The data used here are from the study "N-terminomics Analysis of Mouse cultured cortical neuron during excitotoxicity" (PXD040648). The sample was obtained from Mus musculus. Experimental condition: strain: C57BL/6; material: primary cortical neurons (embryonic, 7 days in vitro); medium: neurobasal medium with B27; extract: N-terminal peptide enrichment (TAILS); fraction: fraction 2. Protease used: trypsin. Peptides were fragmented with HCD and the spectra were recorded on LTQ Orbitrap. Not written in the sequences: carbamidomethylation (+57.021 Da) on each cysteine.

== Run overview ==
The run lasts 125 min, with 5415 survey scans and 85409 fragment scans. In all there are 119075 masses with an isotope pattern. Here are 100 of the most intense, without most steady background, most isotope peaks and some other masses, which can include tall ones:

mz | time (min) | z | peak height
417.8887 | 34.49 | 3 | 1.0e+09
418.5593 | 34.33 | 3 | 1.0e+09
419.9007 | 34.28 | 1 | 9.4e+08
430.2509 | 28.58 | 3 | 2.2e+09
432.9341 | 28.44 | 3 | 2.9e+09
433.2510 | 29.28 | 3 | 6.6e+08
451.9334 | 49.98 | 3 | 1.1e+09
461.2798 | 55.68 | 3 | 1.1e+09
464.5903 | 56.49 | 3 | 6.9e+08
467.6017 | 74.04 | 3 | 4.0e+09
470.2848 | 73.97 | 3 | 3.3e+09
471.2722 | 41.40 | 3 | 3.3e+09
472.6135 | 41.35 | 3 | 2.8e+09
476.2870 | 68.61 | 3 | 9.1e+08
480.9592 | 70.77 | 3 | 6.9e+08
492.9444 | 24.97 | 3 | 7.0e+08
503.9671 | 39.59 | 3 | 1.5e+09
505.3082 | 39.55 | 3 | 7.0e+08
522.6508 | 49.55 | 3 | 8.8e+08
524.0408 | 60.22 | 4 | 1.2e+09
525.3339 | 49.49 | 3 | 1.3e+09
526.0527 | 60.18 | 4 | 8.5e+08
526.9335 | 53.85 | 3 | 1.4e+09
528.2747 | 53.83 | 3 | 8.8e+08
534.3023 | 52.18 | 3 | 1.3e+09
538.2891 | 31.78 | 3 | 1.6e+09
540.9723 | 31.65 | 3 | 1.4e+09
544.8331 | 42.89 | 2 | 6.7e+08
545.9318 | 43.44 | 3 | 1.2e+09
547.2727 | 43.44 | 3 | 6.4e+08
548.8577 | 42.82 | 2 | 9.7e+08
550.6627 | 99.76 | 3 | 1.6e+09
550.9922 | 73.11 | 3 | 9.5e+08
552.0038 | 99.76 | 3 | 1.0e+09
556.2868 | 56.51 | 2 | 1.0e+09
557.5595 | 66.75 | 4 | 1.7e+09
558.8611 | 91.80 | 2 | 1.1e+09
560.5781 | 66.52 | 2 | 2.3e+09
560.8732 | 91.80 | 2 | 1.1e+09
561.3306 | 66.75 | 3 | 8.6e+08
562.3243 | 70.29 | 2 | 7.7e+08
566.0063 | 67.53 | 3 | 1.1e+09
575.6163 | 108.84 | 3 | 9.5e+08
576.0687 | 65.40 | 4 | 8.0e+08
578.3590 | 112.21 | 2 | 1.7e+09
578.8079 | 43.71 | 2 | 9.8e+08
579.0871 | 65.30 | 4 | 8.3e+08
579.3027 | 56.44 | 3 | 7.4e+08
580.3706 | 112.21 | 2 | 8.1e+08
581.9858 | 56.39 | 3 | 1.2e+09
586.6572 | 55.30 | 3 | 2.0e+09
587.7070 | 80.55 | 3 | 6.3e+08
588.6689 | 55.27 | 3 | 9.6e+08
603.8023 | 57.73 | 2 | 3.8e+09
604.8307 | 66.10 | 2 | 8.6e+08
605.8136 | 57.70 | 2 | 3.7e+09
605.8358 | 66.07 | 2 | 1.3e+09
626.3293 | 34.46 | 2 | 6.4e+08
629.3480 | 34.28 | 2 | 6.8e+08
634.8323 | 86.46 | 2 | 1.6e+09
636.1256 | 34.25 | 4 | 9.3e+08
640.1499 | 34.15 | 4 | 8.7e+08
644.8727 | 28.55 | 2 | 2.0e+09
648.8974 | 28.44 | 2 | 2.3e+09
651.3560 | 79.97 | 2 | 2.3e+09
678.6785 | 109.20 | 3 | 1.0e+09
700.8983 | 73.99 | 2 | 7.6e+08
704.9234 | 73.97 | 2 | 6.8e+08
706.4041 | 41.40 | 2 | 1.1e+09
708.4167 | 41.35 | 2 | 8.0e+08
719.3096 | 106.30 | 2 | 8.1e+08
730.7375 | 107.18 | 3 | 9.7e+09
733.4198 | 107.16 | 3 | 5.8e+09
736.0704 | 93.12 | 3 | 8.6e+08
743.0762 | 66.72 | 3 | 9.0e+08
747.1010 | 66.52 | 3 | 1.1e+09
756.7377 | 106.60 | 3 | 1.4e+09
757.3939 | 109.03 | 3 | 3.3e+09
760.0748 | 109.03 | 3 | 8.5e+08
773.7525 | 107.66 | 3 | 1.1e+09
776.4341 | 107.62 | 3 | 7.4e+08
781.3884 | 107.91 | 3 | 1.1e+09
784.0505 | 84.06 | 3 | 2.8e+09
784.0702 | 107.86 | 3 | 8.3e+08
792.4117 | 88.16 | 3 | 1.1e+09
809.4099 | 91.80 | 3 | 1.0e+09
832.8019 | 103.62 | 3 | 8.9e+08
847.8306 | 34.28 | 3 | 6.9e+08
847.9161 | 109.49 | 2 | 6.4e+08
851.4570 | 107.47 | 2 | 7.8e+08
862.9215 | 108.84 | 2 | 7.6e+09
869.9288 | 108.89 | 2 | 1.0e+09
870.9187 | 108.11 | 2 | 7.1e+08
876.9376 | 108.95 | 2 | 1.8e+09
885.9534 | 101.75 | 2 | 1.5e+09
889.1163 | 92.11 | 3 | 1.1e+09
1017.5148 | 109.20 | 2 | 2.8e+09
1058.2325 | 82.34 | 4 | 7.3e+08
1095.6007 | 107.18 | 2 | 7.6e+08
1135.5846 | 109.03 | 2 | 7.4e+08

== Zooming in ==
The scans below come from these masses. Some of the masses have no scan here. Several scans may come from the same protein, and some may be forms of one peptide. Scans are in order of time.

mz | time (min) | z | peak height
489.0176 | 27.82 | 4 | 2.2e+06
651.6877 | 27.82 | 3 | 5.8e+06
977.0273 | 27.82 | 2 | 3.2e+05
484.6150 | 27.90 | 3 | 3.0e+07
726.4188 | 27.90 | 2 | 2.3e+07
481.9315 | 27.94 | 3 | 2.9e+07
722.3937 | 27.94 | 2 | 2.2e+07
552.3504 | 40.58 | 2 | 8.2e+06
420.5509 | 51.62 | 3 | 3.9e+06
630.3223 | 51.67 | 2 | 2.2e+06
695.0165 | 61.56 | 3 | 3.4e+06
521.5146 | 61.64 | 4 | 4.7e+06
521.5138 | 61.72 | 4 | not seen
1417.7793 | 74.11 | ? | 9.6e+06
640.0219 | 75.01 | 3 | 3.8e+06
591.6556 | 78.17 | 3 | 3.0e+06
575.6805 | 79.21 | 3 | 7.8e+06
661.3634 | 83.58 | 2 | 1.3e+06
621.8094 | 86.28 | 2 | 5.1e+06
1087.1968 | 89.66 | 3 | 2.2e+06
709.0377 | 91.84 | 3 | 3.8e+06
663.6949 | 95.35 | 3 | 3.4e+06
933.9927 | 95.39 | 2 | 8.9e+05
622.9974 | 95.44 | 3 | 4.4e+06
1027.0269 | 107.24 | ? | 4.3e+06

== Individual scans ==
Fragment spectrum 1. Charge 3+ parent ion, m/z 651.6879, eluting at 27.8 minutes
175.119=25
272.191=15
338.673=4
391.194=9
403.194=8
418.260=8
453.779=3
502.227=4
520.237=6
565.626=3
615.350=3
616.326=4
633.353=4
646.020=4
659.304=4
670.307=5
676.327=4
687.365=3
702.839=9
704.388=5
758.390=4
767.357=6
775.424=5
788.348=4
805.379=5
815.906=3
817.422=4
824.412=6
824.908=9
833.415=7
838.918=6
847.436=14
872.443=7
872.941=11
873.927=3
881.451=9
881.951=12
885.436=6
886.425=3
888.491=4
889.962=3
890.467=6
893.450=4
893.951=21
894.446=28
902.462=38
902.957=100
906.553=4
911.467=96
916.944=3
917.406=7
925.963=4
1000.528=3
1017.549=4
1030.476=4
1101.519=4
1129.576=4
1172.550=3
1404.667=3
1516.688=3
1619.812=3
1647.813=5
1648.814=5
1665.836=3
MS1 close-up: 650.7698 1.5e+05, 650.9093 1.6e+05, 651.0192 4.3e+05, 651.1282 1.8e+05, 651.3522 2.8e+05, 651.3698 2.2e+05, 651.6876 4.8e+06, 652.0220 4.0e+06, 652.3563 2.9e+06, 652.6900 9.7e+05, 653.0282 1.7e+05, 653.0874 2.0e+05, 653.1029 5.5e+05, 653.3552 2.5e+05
Matched peaks: 175.119 -> y1; 338.673 -> y5 2+; 391.194 -> y3; 403.194 -> y6 2+; 418.260 -> b7 2+; 453.779 -> b8 2+; 502.227 -> y4-H2O; 520.237 -> y4; 702.839 -> y12 2+; 767.357 -> y13 2+; 788.348 -> y6-NH3; 805.379 -> y6; 838.918 -> y14-NH3 2+; 847.436 -> y14 2+; 881.451 -> b15-NH3 2+; 881.951 -> b15-NH3 2+ isotope; 902.462 -> y15-H2O 2+; 902.957 -> y15-NH3 2+; 906.553 -> b8; 911.467 -> y15 2+; 1030.476 -> y8-NH3; 1101.519 -> y9-NH3; 1172.550 -> y10-NH3; 1404.667 -> y12; 1516.688 -> y13-NH3
Candidates, best first:
1. [+32.0564]-VQK[+32.0564]ESQAALEERESER (fairly confident)
Source protein: Protein O-GlcNAcase (Oga, Q9EQQ9)

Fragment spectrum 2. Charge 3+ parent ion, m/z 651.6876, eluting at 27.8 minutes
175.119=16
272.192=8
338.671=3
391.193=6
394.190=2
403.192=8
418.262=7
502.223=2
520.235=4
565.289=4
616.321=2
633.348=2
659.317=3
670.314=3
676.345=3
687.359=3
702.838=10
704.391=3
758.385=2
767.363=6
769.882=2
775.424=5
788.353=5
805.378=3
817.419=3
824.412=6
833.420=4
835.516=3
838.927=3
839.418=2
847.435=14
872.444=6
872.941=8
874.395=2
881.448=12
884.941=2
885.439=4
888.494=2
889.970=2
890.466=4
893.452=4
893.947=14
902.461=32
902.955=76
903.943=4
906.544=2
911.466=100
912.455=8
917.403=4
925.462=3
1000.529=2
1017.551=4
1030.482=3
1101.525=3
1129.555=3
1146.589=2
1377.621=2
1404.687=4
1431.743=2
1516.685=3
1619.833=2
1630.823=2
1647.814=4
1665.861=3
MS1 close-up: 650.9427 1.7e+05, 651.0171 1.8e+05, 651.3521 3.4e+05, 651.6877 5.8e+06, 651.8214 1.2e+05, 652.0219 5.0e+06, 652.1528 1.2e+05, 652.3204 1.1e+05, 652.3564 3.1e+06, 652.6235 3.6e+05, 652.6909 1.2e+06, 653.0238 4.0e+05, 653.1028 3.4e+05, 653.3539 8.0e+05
Same precursor as scan 1 and at about the same time. The peaks in common include scan 1's y5 2+, y6, y6 2+, y12, y12 2+, y13 2+, y14 2+ and y15 2+.
Matched peaks: 175.119 -> y1; 338.671 -> y5 2+; 391.193 -> y3; 394.190 -> y6-H2O 2+; 403.192 -> y6 2+; 418.262 -> b7 2+; 502.223 -> y4-H2O; 520.235 -> y4; 565.289 -> y14 3+; 659.317 -> y11 2+; 676.345 -> y5; 702.838 -> y12 2+; 767.363 -> y13 2+; 788.353 -> y6-NH3; 805.378 -> y6; 835.516 -> b7; 838.927 -> y14-NH3 2+; 847.435 -> y14 2+; 881.448 -> b15-NH3 2+; 889.970 -> b15 2+; 890.466 -> b15 2+ isotope; 902.461 -> y15-H2O 2+; 902.955 -> y15-NH3 2+; 906.544 -> b8; 911.466 -> y15 2+; 917.403 -> y7-NH3; 1030.482 -> y8-NH3; 1101.525 -> y9-NH3; 1404.687 -> y12; 1516.685 -> y13-NH3
Candidates, best first:
1. [+32.0564]-VQK[+32.0564]ESQAALEERESER (fairly confident)
Source protein: Protein O-GlcNAcase (Oga, Q9EQQ9)

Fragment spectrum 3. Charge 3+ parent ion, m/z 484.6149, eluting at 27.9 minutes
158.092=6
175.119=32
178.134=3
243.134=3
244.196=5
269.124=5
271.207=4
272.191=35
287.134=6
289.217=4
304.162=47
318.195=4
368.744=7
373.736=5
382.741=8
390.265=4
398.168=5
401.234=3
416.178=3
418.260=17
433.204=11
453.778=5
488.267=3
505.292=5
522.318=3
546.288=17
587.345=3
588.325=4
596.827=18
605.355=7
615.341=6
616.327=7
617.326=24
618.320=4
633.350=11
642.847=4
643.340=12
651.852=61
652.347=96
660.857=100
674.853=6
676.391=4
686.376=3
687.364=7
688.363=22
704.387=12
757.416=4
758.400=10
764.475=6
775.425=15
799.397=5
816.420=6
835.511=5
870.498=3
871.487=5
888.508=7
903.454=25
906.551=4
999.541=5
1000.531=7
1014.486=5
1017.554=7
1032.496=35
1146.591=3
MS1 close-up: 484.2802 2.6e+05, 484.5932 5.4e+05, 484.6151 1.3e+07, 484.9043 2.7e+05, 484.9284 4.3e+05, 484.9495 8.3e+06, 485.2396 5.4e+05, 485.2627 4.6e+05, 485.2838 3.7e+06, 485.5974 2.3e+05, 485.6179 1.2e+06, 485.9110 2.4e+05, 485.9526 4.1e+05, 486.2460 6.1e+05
Compared with scan 2, the neutral mass is about 501.22 Da lighter. Shared peaks include that scan's b7, b7 2+, b8 and y1. Moved by the same mass, divided by the ion's charge: that scan's y6 to 304.162 (y2 here), y12 to 903.454 (y8 here), y14 2+ to 596.827 (y10 2+ here), y15 2+ to 660.857 (y11 2+ here).
Matched peaks: 158.092 -> y1-NH3; 175.119 -> y1; 243.134 -> internal-LE; 287.134 -> y2-NH3; 289.217 -> internal-QK[+32.0564]; 304.162 -> y2; 373.736 -> b6-H2O 2+; 382.741 -> b6 2+; 416.178 -> y3-NH3; 418.260 -> b7 2+; 433.204 -> y3; 453.778 -> b8 2+; 505.292 -> internal-QK[+32.0564]ES; 546.288 -> y4; 596.827 -> y10 2+; 617.326 -> y5; 651.852 -> y11-H2O 2+; 652.347 -> y11-NH3 2+; 660.857 -> y11 2+; 688.363 -> y6; 764.475 -> b6; 799.397 -> y7-NH3; 816.420 -> y7; 835.511 -> b7; 903.454 -> y8; 906.551 -> b8; 1014.486 -> y9-H2O; 1032.496 -> y9
Candidates, best first:
1. [+32.0564]-VQK[+32.0564]ESQAALEER (fairly confident)
Source protein: Protein O-GlcNAcase (Oga, Q9EQQ9)

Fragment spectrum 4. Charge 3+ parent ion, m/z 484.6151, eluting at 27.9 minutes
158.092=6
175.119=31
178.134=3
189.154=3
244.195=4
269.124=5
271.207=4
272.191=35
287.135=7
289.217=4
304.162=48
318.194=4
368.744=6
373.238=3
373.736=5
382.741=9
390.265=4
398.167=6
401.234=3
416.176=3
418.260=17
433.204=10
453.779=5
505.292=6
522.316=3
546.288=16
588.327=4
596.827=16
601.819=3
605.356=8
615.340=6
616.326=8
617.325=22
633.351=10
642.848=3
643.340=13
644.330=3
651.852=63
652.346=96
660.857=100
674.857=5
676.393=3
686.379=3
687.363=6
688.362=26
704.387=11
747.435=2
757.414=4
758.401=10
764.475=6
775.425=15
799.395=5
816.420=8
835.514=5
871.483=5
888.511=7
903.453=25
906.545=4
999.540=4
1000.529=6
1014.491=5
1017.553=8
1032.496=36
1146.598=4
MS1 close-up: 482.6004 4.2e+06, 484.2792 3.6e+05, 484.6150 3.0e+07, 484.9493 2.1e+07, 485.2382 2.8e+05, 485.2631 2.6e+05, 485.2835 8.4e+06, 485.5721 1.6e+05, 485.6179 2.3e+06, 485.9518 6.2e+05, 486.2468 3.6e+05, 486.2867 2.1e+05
The same precursor as scan 3 and at about the same time. Recurring here: that scan's y4, y5, y6, y7, y8, y9, y10 2+ and y11 2+.
Matched peaks: 158.092 -> y1-NH3; 175.119 -> y1; 287.135 -> y2-NH3; 289.217 -> internal-QK[+32.0564]; 304.162 -> y2; 373.736 -> b6-H2O 2+; 382.741 -> b6 2+; 416.176 -> y3-NH3; 418.260 -> b7 2+; 433.204 -> y3; 453.779 -> b8 2+; 505.292 -> internal-QK[+32.0564]ES; 546.288 -> y4; 596.827 -> y10 2+; 617.325 -> y5; 651.852 -> y11-H2O 2+; 652.346 -> y11-NH3 2+; 660.857 -> y11 2+; 688.362 -> y6; 764.475 -> b6; 799.395 -> y7-NH3; 816.420 -> y7; 835.514 -> b7; 903.453 -> y8; 906.545 -> b8; 1014.491 -> y9-H2O; 1032.496 -> y9
Candidates, best first:
1. [+32.0564]-VQK[+32.0564]ESQAALEER (fairly confident)
Source protein: Protein O-GlcNAcase (Oga, Q9EQQ9)

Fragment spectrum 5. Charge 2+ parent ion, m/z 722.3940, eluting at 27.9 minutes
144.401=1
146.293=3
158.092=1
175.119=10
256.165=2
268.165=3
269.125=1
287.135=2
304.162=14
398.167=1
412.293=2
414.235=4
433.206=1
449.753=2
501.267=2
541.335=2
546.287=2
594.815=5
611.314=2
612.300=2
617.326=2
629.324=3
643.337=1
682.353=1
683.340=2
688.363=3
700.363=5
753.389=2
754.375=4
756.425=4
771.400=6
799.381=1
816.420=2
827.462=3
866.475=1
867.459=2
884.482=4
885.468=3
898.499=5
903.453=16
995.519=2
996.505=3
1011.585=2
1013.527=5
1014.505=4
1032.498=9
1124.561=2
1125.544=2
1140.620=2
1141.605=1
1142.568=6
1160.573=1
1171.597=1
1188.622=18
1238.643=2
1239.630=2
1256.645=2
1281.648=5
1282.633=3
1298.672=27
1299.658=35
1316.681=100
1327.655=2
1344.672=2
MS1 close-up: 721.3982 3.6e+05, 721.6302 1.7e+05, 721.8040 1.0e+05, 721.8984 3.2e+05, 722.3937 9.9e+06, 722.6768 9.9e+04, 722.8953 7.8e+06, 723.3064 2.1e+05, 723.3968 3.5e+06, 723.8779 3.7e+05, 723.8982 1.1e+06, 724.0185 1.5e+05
Relative to scan 3, the neutral mass is about 8.05 Da lighter. Recurring here: that scan's y2, y3, y4, y5, y6, y7, y8 and y9. Moved by the same mass, divided by the ion's charge: scan 3's b6 to 756.425, b7 to 827.462, b7 2+ to 414.235, b8 to 898.499, b8 2+ to 449.753.
Matched peaks: 158.092 -> y1-NH3; 175.119 -> y1; 256.165 -> b2; 287.135 -> y2-NH3; 304.162 -> y2; 412.293 -> b3; 414.235 -> b7 2+; 433.206 -> y3; 449.753 -> b8 2+; 501.267 -> internal-QK[+28.0313]ES; 541.335 -> b4; 546.287 -> y4; 594.815 -> y10 2+; 617.326 -> y5; 688.363 -> y6; 756.425 -> b6; 816.420 -> y7; 827.462 -> b7; 898.499 -> b8; 903.453 -> y8; 1011.585 -> b9; 1032.498 -> y9; 1140.620 -> b10; 1171.597 -> y10-NH3; 1188.622 -> y10; 1298.672 -> y11-H2O; 1299.658 -> y11-NH3; 1316.681 -> y11
Candidates, best first:
1. [+28.0313]-VQK[+28.0313]ESQAALEER (fairly confident)
Source protein: Protein O-GlcNAcase (Oga, Q9EQQ9)

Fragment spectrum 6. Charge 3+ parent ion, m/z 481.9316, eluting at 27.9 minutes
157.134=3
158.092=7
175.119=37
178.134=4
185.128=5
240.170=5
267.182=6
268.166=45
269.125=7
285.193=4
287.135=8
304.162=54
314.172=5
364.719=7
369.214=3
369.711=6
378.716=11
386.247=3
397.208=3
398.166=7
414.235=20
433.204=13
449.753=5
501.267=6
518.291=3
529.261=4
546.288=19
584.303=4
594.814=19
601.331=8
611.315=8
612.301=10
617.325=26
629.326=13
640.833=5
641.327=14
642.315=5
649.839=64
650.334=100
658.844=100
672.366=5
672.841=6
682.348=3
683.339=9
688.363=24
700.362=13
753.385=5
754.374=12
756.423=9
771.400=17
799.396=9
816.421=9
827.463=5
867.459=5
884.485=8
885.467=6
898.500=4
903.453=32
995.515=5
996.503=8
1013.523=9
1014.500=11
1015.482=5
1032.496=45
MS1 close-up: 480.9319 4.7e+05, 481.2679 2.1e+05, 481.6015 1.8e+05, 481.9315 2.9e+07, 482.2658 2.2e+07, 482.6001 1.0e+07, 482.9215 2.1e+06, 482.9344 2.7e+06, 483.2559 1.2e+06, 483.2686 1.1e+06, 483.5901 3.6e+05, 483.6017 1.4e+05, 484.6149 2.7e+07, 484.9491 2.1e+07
Same neutral mass as scan 5, in a different charge state and at about the same time. Shared peaks include that scan's y3, y4, y5, y6, y7, y8, y9 and y10 2+.
Matched peaks: 157.134 -> internal-AL-CO; 158.092 -> y1-NH3; 175.119 -> y1; 185.128 -> internal-AL; 285.193 -> internal-QK[+28.0313]; 287.135 -> y2-NH3; 304.162 -> y2; 314.172 -> internal-ALE; 369.711 -> b6-H2O 2+; 378.716 -> b6 2+; 414.235 -> b7 2+; 433.204 -> y3; 449.753 -> b8 2+; 501.267 -> internal-QK[+28.0313]ES; 529.261 -> y4-NH3; 546.288 -> y4; 594.814 -> y10 2+; 617.325 -> y5; 649.839 -> y11-H2O 2+; 650.334 -> y11-NH3 2+; 658.844 -> y11 2+; 688.363 -> y6; 756.423 -> b6; 799.396 -> y7-NH3; 816.421 -> y7; 827.463 -> b7; 898.500 -> b8; 903.453 -> y8; 1032.496 -> y9
Candidates, best first:
1. [+28.0313]-VQK[+28.0313]ESQAALEER (fairly confident)
Source protein: Protein O-GlcNAcase (Oga, Q9EQQ9)

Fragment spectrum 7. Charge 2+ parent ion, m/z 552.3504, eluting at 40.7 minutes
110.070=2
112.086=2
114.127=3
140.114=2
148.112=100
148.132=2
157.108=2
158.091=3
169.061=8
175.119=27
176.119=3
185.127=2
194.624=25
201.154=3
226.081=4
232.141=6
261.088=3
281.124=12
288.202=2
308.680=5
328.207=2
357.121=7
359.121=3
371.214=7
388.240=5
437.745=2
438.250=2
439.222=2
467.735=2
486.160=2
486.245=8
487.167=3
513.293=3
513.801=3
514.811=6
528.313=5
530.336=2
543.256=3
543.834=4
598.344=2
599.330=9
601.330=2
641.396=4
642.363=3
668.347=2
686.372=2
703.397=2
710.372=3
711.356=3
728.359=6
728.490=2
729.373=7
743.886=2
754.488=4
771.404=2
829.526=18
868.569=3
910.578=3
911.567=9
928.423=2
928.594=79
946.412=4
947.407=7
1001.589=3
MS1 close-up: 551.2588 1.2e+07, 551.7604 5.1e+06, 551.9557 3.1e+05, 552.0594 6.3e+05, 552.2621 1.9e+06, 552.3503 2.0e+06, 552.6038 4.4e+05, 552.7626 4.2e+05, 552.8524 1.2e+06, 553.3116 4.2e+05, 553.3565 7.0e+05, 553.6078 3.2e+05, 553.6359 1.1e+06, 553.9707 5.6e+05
Matched peaks: 112.086 -> immonium R-NH3; 148.112 -> a1; 157.108 -> y1-H2O; 158.091 -> y1-NH3; 175.119 -> y1; 288.202 -> y2; 543.834 -> prec-NH3 2+; 829.526 -> y7; 910.578 -> y8-H2O; 911.567 -> b8-H2O; 928.594 -> y8
Candidates, best first:
1. [+28.0313]-FVTGNK[+28.0313]ILR (fairly confident)
Source protein: Small ribosomal subunit protein uS15 (Rps13, P62301)

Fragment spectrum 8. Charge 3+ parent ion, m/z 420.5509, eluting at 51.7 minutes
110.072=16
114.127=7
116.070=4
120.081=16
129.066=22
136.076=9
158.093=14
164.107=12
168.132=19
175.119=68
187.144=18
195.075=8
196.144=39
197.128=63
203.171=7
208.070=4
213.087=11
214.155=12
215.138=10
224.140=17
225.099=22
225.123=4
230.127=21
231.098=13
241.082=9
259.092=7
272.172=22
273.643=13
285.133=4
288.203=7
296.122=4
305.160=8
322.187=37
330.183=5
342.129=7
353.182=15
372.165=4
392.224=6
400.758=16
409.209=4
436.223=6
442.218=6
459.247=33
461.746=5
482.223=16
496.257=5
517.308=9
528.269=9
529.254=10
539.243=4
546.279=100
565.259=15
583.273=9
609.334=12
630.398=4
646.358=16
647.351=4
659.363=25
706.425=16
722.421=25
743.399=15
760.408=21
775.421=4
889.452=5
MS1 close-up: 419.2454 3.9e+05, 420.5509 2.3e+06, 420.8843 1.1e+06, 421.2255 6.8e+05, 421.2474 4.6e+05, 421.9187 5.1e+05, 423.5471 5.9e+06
Matched peaks: 110.072 -> immonium H; 120.081 -> immonium F; 158.093 -> y1-NH3; 175.119 -> y1; 187.144 -> internal-TL-CO; 197.128 -> internal-TL-H2O; 213.087 -> internal-ET-H2O; 214.155 -> a2; 215.138 -> internal-TL; 224.140 -> b2-H2O; 225.099 -> internal-SH; 225.123 -> b2-NH3; 230.127 -> y3 2+; 231.098 -> internal-ET; 241.082 -> internal-EE-H2O; 259.092 -> internal-EE; 273.643 -> y4 2+; 285.133 -> internal-HF; 305.160 -> y2-NH3; 322.187 -> y2; 330.183 -> y5 2+; 353.182 -> b3-H2O; 372.165 -> internal-SHF; 436.223 -> y7-H2O 2+; 442.218 -> y3-NH3; 459.247 -> y3; 482.223 -> b4-H2O; 528.269 -> y4-H2O; 529.254 -> y4-NH3; 546.279 -> y4; 583.273 -> b5-H2O; 659.363 -> y5; 760.408 -> y6; 889.452 -> y7
Candidates, best first:
1. QIEETLSHFR (confident)
Source protein: Hexokinase-1 (Hk1, P17710)

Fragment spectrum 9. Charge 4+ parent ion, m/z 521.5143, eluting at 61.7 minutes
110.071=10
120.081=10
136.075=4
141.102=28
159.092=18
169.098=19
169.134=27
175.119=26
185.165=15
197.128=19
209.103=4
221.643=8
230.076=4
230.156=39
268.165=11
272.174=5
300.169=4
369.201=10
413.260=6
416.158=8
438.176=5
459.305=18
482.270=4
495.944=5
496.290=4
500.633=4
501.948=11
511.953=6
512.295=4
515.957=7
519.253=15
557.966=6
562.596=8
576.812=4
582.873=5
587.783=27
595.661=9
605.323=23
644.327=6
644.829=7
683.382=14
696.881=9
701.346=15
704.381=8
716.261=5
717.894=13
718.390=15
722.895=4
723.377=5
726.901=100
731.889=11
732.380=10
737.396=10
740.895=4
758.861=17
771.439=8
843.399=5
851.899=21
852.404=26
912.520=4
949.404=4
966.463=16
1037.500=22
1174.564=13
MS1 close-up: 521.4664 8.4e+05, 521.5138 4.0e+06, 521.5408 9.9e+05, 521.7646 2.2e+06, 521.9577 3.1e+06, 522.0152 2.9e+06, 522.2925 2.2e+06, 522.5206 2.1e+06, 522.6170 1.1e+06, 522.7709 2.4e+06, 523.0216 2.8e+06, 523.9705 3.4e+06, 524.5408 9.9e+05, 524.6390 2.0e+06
Matched peaks: 110.071 -> immonium H; 136.075 -> immonium Y; 141.102 -> a2; 159.092 -> immonium W; 169.098 -> b2; 169.134 -> internal-PV-CO; 175.119 -> y1; 197.128 -> internal-PV; 209.103 -> internal-HA; 221.643 -> y3-NH3 2+; 230.076 -> internal-DN; 230.156 -> y3 2+; 268.165 -> b3; 272.174 -> internal-IW-CO; 300.169 -> internal-IW; 369.201 -> y5 2+; 416.158 -> internal-WDN; 438.176 -> internal-HAND; 459.305 -> y3; 496.290 -> internal-PVIW; 519.253 -> y8 2+; 587.783 -> y9 2+; 644.327 -> y10 2+; 644.829 -> y10 2+ isotope; 701.346 -> y11 2+; 737.396 -> y5; 758.861 -> y12 2+; 851.899 -> y13 2+; 852.404 -> y13 2+ isotope; 966.463 -> y7; 1037.500 -> y8; 1174.564 -> y9
Candidates, best first:
1. APVIWDNIHANDYDQK[+28.0313]R (fairly confident)
Source protein: Protein O-GlcNAcase (Oga, Q9EQQ9)

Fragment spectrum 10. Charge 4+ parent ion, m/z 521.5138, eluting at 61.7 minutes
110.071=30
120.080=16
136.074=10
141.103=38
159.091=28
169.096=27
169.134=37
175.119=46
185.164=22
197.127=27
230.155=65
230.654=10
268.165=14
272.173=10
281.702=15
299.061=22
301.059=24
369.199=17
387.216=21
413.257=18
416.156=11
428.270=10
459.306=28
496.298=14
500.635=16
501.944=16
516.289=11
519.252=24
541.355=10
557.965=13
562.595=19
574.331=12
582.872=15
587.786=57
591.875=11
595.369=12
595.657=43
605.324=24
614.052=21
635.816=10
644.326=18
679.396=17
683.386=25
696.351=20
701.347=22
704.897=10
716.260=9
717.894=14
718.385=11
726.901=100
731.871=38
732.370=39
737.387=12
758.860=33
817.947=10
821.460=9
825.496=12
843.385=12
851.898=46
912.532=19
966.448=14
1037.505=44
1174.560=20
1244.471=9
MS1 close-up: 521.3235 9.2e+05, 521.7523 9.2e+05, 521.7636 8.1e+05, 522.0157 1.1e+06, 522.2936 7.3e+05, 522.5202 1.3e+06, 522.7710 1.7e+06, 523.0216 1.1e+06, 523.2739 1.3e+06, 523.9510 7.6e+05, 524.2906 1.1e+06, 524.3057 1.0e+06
The same precursor as scan 9 and at about the same time. The peaks in common include that scan's y8, y8 2+, y9, y9 2+, y10 2+, y11 2+, y12 2+ and y13 2+.
Matched peaks: 110.071 -> immonium H; 136.074 -> immonium Y; 141.103 -> a2; 159.091 -> immonium W; 169.096 -> b2; 169.134 -> internal-PV-CO; 175.119 -> y1; 197.127 -> internal-PV; 230.155 -> y3 2+; 268.165 -> b3; 369.199 -> y5 2+; 416.156 -> internal-WDN; 459.306 -> y3; 519.252 -> y8 2+; 574.331 -> y4; 587.786 -> y9 2+; 635.816 -> y10-NH3 2+; 644.326 -> y10 2+; 701.347 -> y11 2+; 737.387 -> y5; 758.860 -> y12 2+; 843.385 -> y13-NH3 2+; 851.898 -> y13 2+; 966.448 -> y7; 1037.505 -> y8; 1174.560 -> y9
Candidates, best first:
1. APVIWDNIHANDYDQK[+28.0313]R (fairly confident)
Source protein: Protein O-GlcNAcase (Oga, Q9EQQ9)

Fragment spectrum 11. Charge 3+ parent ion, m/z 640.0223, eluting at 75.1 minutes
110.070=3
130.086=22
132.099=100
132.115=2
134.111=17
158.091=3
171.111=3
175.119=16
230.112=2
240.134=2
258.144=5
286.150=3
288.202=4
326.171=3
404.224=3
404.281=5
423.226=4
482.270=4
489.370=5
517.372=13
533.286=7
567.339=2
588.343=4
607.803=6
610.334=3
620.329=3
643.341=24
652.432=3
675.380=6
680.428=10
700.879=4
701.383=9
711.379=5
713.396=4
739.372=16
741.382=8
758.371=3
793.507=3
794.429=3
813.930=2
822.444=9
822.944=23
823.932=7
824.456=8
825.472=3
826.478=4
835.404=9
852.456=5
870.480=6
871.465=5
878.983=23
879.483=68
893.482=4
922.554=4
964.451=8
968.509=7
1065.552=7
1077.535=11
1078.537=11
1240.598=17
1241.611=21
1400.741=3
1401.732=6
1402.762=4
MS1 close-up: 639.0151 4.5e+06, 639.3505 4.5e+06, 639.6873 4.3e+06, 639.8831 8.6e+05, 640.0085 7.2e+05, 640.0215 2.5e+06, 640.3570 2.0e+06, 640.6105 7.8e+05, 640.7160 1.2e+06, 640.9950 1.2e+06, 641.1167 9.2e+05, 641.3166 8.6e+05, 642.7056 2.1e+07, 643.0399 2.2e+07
Matched peaks: 134.111 -> a1; 158.091 -> y1-NH3; 175.119 -> y1; 240.134 -> internal-IGS-H2O; 258.144 -> internal-IGS; 286.150 -> y2-NH3; 404.224 -> y3; 404.281 -> internal-GSVK[+32.0564]; 588.343 -> y5; 675.380 -> y6; 700.879 -> y11 2+; 701.383 -> b12 2+; 813.930 -> y14-NH3 2+; 822.444 -> y14 2+; 835.404 -> y7; 870.480 -> y15-NH3 2+; 878.983 -> y15 2+; 964.451 -> y8; 1077.535 -> y9; 1078.537 -> y9 isotope; 1240.598 -> y10; 1241.611 -> y10 isotope; 1400.741 -> y11; 1401.732 -> b12
Candidates, best first:
1. [+32.0564]-EIGSVK[+32.0564]YLECSALTQR (fairly confident)
Source protein: Ras-related C3 botulinum toxin substrate 3 (Rac3, P60764)

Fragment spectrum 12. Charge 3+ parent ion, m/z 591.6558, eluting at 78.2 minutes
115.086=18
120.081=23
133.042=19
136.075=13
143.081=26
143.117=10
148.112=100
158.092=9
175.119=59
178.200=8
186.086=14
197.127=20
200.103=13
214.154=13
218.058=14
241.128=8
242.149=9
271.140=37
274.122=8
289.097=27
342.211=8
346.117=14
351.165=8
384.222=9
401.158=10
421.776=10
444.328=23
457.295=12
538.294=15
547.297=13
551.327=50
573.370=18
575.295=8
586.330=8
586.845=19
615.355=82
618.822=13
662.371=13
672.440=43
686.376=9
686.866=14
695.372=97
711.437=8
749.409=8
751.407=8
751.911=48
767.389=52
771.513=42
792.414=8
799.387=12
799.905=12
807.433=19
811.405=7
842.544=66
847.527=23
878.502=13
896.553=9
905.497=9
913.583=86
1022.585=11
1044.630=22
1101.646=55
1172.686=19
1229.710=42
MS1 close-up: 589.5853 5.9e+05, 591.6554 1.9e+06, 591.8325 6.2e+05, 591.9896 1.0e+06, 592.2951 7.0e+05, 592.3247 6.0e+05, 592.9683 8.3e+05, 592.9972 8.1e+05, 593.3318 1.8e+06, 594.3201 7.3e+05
Matched peaks: 115.086 -> a2; 133.042 -> immonium C(cam); 143.081 -> b2; 158.092 -> y1-NH3; 175.119 -> y1; 186.086 -> internal-GAG; 200.103 -> internal-AQ; 214.154 -> y3-NH3 2+; 218.058 -> internal-CG; 242.149 -> internal-QL; 271.140 -> b3; 274.122 -> internal-LC; 289.097 -> internal-CGA; 346.117 -> internal-CGAG; 384.222 -> b4; 421.776 -> y7 2+; 444.328 -> y3; 457.295 -> y8 2+; 551.327 -> y10 2+; 573.370 -> y4; 586.845 -> y11 2+; 615.355 -> y12 2+; 672.440 -> y5; 695.372 -> y13 2+; 751.911 -> y14 2+; 771.513 -> y6; 807.433 -> y15-NH3 2+; 842.544 -> y7; 896.553 -> y8-NH3; 913.583 -> y8; 1044.630 -> y9; 1101.646 -> y10; 1172.686 -> y11; 1229.710 -> y12
Candidates, best first:
1. AAQLCGAGMAAVVEK[+28.0313]IR (fairly confident)
Source protein: Hexokinase-1 (Hk1, P17710)

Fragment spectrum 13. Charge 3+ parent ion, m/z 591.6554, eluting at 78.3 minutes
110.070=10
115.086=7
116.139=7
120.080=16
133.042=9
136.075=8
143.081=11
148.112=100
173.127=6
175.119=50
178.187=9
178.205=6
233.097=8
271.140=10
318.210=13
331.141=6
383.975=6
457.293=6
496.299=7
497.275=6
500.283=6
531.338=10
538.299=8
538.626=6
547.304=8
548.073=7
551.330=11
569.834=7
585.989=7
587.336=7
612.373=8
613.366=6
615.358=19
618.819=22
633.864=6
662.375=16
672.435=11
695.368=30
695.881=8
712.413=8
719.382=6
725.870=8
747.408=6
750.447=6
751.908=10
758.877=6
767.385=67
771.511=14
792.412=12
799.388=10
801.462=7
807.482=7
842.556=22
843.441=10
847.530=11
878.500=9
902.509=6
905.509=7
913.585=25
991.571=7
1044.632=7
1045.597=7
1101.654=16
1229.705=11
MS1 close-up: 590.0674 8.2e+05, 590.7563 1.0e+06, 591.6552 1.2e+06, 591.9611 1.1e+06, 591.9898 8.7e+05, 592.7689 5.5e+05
Same precursor as scan 12 and at about the same time. The peaks in common include that scan's y8 2+, y9, y10, y10 2+, y12, y12 2+, y13 2+ and y14 2+.
Matched peaks: 115.086 -> a2; 133.042 -> immonium C(cam); 143.081 -> b2; 175.119 -> y1; 271.140 -> b3; 331.141 -> internal-LCG; 457.293 -> y8 2+; 551.330 -> y10 2+; 585.989 -> prec-NH3 3+; 615.358 -> y12 2+; 672.435 -> y5; 695.368 -> y13 2+; 751.908 -> y14 2+; 771.511 -> y6; 842.556 -> y7; 913.585 -> y8; 1044.632 -> y9; 1101.654 -> y10; 1229.705 -> y12
Candidates, best first:
1. AAQLCGAGMAAVVEK[+28.0313]IR (fairly confident)
Source protein: Hexokinase-1 (Hk1, P17710)

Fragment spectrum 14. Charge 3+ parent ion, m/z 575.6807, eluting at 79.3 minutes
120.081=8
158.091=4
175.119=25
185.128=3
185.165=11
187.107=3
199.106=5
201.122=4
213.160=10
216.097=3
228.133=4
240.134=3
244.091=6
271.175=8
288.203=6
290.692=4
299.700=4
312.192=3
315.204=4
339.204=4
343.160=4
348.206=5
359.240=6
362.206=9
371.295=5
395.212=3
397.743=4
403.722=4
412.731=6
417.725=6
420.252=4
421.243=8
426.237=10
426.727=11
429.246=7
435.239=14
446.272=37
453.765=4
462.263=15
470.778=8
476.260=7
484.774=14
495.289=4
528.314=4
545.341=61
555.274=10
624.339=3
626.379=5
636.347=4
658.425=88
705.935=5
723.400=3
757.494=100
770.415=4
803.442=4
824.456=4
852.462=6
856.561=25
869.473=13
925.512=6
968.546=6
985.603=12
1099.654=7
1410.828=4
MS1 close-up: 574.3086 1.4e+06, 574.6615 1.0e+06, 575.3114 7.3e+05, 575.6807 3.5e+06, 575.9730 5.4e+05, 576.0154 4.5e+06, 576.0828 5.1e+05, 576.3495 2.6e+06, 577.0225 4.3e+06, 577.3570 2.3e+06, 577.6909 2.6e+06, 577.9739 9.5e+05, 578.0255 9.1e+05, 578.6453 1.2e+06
Matched peaks: 120.081 -> immonium F; 185.165 -> internal-VI-CO; 201.122 -> y2-H2O; 213.160 -> internal-VI; 426.237 -> b7-H2O 2+; 426.727 -> b7-NH3 2+; 435.239 -> b7 2+; 476.260 -> b8-NH3 2+; 484.774 -> b8 2+; 528.314 -> y5-NH3; 545.341 -> y5; 658.425 -> y6; 757.494 -> y7; 856.561 -> y8; 869.473 -> b7; 968.546 -> b8
Candidates, best first:
1. [+32.0564]-MEGFPK[+32.0564]DVVILGRSL (tentative)
Source protein: Protein O-GlcNAcase (Oga, Q9EQQ9), if the peptide is right

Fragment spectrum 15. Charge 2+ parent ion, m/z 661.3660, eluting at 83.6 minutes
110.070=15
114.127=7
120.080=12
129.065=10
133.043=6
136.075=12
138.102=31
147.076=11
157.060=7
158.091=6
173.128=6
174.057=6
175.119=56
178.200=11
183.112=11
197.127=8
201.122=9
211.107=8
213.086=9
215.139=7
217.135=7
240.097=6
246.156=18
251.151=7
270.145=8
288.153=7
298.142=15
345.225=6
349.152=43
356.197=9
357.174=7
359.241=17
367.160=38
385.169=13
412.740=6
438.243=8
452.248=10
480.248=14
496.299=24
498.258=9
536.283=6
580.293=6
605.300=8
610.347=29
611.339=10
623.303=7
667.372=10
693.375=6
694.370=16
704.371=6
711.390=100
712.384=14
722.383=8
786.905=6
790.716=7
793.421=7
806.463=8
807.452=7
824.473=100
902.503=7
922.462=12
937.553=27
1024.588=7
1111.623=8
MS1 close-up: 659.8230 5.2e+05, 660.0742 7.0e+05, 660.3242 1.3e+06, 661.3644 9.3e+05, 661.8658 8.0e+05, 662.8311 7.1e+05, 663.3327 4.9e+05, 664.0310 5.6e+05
Matched peaks: 110.070 -> immonium H; 158.091 -> y1-NH3; 173.128 -> internal-SL-CO; 175.119 -> y1; 183.112 -> a2; 197.127 -> internal-LT-H2O; 201.122 -> internal-SL; 211.107 -> b2; 215.139 -> internal-LT; 246.156 -> y2; 251.151 -> internal-HL; 270.145 -> a3; 288.153 -> internal-SSL; 298.142 -> b3; 356.197 -> y6 2+; 357.174 -> a4; 359.241 -> y3; 367.160 -> b4-H2O; 385.169 -> b4; 412.740 -> y7 2+; 480.248 -> b5-H2O; 496.299 -> y4; 498.258 -> b5; 610.347 -> y5; 611.339 -> b6; 693.375 -> y6-H2O; 694.370 -> b7-H2O; 711.390 -> y6; 712.384 -> b7; 806.463 -> y7-H2O; 807.452 -> y7-NH3; 824.473 -> y7; 937.553 -> y8; 1024.588 -> y9; 1111.623 -> y10
Candidates, best first:
1. [-17.0265]-QVSSLLTNHLAR (confident)
Source protein: HECT domain E3 ubiquitin protein ligase 4 (Hectd4, E9Q2E4)

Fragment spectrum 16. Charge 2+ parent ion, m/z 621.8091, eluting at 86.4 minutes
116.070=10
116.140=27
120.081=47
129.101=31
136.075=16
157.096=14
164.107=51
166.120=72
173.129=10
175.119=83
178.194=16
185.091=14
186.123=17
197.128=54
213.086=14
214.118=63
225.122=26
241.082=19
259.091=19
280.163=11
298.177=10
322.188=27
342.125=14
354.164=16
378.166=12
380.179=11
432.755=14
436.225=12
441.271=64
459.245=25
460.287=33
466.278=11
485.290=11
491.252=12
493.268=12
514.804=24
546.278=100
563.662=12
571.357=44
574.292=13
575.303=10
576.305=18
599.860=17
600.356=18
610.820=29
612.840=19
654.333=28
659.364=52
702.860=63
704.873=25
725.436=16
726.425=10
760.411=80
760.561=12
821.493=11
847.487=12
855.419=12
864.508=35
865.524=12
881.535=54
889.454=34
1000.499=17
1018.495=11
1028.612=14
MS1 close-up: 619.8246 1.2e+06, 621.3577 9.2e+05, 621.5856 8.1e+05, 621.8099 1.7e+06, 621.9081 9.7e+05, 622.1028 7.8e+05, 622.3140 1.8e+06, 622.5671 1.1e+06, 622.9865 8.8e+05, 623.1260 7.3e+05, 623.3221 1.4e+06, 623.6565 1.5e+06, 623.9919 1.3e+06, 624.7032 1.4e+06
Against scan 8, this peptide measures about 17.03 Da lighter. Recurring here: scan 8's y1, y2, y3, y4, y5, y6 and y7.
Matched peaks: 120.081 -> immonium F; 175.119 -> y1; 197.128 -> a2; 225.122 -> b2; 322.188 -> y2; 354.164 -> b3; 436.225 -> y7-H2O 2+; 459.245 -> y3; 546.278 -> y4; 659.364 -> y5; 760.411 -> y6; 889.454 -> y7; 1018.495 -> y8
Candidates, best first:
1. [-17.0265]-QIEETLSHFR (confident)
Source protein: Hexokinase-1 (Hk1, P17710)

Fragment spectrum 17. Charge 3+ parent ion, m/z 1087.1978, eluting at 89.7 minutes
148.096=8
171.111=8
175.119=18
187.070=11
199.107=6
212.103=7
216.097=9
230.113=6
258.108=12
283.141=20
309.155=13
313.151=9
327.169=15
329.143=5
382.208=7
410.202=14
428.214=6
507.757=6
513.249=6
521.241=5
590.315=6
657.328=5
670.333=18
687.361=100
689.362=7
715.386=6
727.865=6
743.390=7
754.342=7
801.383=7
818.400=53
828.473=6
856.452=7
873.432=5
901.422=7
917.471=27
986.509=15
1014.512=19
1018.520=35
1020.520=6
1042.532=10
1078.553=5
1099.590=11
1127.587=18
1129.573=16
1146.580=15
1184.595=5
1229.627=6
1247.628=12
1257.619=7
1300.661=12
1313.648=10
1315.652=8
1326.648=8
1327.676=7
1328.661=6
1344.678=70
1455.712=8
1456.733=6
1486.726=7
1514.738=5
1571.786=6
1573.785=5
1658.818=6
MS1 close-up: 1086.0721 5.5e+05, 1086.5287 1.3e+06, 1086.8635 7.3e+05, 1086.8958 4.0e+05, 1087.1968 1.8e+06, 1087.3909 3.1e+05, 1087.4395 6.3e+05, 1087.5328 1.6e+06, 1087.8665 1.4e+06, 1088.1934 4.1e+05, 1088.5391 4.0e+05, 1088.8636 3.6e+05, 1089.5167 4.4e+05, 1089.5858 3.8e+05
Matched peaks: 171.111 -> internal-GL; 175.119 -> y1; 187.070 -> internal-AD; 199.107 -> internal-PT; 216.097 -> internal-SQ; 230.113 -> a3; 258.108 -> b3; 283.141 -> internal-PGQ; 309.155 -> internal-QPT-H2O; 327.169 -> internal-QPT; 382.208 -> internal-PGQV; 410.202 -> b5-H2O; 428.214 -> b5; 513.249 -> internal-PGQVM; 590.315 -> y5; 670.333 -> y6-NH3; 687.361 -> y6; 727.865 -> y13-H2O 2+; 801.383 -> y14 2+; 818.400 -> y7; 917.471 -> y8; 1018.520 -> y9; 1146.580 -> y10; 1229.627 -> y11-H2O; 1247.628 -> y11; 1315.652 -> b13; 1344.678 -> y12; 1455.712 -> y13-NH3; 1658.818 -> b17
Candidates, best first:
1. AADGLGDRFIIGESQAGEQPTQTVMPGQVMR (tentative)

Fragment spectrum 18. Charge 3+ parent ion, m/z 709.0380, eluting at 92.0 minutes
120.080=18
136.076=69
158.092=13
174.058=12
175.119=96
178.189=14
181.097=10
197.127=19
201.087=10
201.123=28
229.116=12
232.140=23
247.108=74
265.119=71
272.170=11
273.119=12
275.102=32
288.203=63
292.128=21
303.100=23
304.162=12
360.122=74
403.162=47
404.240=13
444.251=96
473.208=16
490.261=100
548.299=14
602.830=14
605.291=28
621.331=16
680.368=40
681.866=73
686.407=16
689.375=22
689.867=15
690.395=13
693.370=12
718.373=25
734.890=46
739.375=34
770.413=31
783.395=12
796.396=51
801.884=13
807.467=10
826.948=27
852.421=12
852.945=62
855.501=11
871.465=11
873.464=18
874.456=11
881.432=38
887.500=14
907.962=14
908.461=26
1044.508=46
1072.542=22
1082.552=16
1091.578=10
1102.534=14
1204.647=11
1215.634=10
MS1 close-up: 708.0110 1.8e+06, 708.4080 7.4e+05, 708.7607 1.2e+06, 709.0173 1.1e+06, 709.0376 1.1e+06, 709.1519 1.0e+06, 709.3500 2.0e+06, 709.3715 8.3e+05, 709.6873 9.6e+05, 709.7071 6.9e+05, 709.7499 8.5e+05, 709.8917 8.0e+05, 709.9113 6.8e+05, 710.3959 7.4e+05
Matched peaks: 158.092 -> y1-NH3; 174.058 -> b1; 175.119 -> y1; 272.170 -> y2; 275.102 -> a2; 303.100 -> b2; 360.122 -> b3; 444.251 -> y8 2+; 473.208 -> b4; 621.331 -> y12 2+; 734.890 -> y15 2+; 770.413 -> y16 2+; 826.948 -> y17 2+; 887.500 -> y8; 1082.552 -> y10-NH3
Candidates, best first:
1. [+42.0106]-MEGLLAGGLAAPDHPRGPAPR (confident)
Source protein: Protein Wiz (Wiz, O88286)

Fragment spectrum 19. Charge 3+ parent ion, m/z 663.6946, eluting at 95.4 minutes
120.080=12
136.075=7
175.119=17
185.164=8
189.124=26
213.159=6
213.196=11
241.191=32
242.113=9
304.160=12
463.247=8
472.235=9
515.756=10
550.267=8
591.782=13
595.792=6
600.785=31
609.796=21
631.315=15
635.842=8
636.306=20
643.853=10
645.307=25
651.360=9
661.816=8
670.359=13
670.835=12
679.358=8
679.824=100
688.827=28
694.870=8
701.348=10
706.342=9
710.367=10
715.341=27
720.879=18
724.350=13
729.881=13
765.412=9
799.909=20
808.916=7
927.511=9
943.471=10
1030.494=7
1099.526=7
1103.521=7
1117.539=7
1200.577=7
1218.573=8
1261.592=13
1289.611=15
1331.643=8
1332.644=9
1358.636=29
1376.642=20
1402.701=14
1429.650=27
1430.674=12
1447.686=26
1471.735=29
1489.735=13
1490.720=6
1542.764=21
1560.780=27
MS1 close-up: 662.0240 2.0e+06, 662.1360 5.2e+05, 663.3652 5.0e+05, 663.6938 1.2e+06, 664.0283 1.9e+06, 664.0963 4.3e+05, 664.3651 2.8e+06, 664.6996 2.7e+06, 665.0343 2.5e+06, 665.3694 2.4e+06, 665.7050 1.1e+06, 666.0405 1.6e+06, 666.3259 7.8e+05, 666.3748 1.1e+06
Matched peaks: 136.075 -> immonium Y; 189.124 -> y2; 213.196 -> a2; 241.191 -> b2; 635.842 -> b10 2+; 670.359 -> b11-H2O 2+; 670.835 -> b11-NH3 2+; 679.358 -> b11 2+; 720.879 -> y13 2+; 729.881 -> b12 2+; 765.412 -> b13 2+; 799.909 -> b14-H2O 2+; 808.916 -> b14 2+
Candidates, best first:
1. [+28.0313]-VLPPNWK[+28.0313]YESSTASALVA (tentative)
Source protein: Small ribosomal subunit protein uS15 (Rps13, P62301), if the peptide is right

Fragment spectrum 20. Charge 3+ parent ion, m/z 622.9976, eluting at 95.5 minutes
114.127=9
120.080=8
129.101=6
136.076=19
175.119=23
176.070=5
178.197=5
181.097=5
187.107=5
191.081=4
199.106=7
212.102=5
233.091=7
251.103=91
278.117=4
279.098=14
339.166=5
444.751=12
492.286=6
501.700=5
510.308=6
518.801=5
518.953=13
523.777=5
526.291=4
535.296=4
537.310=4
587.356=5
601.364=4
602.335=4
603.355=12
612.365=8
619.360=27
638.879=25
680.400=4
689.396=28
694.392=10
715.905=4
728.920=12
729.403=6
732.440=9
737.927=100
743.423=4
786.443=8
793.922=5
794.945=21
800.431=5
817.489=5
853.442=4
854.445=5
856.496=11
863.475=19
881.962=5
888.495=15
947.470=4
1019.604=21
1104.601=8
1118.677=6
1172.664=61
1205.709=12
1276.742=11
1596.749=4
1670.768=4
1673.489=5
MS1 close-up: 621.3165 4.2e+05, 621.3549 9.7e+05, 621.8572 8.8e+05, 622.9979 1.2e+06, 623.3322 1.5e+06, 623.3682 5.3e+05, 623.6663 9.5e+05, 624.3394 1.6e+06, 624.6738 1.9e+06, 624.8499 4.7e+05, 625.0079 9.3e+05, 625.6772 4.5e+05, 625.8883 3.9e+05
Matched peaks: 120.080 -> immonium F; 136.076 -> immonium Y; 175.119 -> y1; 181.097 -> internal-PT-H2O; 187.107 -> internal-SV; 199.106 -> internal-PT; 212.102 -> internal-NP; 251.103 -> a2; 279.098 -> b2; 492.286 -> y13 3+; 510.308 -> y8 2+; 602.335 -> y5-NH3; 603.355 -> y10 2+; 619.360 -> y5; 638.879 -> y11 2+; 680.400 -> y12-H2O 2+; 689.396 -> y12 2+; 728.920 -> y13-H2O 2+; 729.403 -> y13-NH3 2+; 732.440 -> y6; 737.927 -> y13 2+; 786.443 -> y14-NH3 2+; 794.945 -> y14 2+; 863.475 -> y7; 1019.604 -> y8; 1118.677 -> y9; 1205.709 -> y10; 1276.742 -> y11
Candidates, best first:
1. DYNPTASVK[+28.0313]MLPTFVR (fairly confident)
Source protein: Hexokinase-1 (Hk1, P17710)

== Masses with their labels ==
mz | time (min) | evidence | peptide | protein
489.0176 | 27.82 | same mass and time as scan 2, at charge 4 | [+32.0564]-VQK[+32.0564]ESQAALEERESER | Oga
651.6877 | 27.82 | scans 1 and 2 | [+32.0564]-VQK[+32.0564]ESQAALEERESER | Oga
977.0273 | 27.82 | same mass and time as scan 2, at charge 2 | [+32.0564]-VQK[+32.0564]ESQAALEERESER | Oga
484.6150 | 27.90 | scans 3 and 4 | [+32.0564]-VQK[+32.0564]ESQAALEER | Oga
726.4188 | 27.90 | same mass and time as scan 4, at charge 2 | [+32.0564]-VQK[+32.0564]ESQAALEER | Oga
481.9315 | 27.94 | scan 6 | [+28.0313]-VQK[+28.0313]ESQAALEER | Oga
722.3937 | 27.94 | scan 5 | [+28.0313]-VQK[+28.0313]ESQAALEER | Oga
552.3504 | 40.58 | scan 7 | [+28.0313]-FVTGNK[+28.0313]ILR | Rps13
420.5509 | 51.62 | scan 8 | QIEETLSHFR | Hk1
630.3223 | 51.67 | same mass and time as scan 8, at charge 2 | QIEETLSHFR | Hk1
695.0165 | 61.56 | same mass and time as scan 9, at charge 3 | APVIWDNIHANDYDQK[+28.0313]R | Oga
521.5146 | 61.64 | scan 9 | APVIWDNIHANDYDQK[+28.0313]R | Oga
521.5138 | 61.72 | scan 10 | APVIWDNIHANDYDQK[+28.0313]R | Oga
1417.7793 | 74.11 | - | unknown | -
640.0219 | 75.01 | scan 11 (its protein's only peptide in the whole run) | [+32.0564]-EIGSVK[+32.0564]YLECSALTQR | Rac3 (rests on one peptide)
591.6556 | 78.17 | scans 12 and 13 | AAQLCGAGMAAVVEK[+28.0313]IR | Hk1
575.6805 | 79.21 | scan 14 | [+32.0564]-MEGFPK[+32.0564]DVVILGRSL (only a guess) | Oga, if the peptide is right
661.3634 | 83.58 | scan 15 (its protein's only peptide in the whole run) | [-17.0265]-QVSSLLTNHLAR | Hectd4 (rests on one peptide)
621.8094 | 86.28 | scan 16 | [-17.0265]-QIEETLSHFR | Hk1
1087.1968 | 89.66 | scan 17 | AADGLGDRFIIGESQAGEQPTQTVMPGQVMR (only a guess) | -
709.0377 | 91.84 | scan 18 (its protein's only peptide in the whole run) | [+42.0106]-MEGLLAGGLAAPDHPRGPAPR | Wiz (rests on one peptide)
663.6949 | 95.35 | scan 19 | [+28.0313]-VLPPNWK[+28.0313]YESSTASALVA (only a guess) | Rps13, if the peptide is right
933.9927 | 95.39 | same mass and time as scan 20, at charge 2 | DYNPTASVK[+28.0313]MLPTFVR | Hk1
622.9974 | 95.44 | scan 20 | DYNPTASVK[+28.0313]MLPTFVR | Hk1
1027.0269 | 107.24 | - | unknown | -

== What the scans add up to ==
- Scans 1, 2, 3, 4, 5, 6, 9 and 10: 3 peptides of Protein O-GlcNAcase (Oga, Q9EQQ9). These scans cover residues 2-17 and 274-290 of its 916 residues. Scan 14 may belong here too.
- Scans 8, 12, 13, 16 and 20: 3 peptides of Hexokinase-1 (Hk1, P17710). These scans cover residues 110-125, 525-534 and 886-902 of its 974 residues.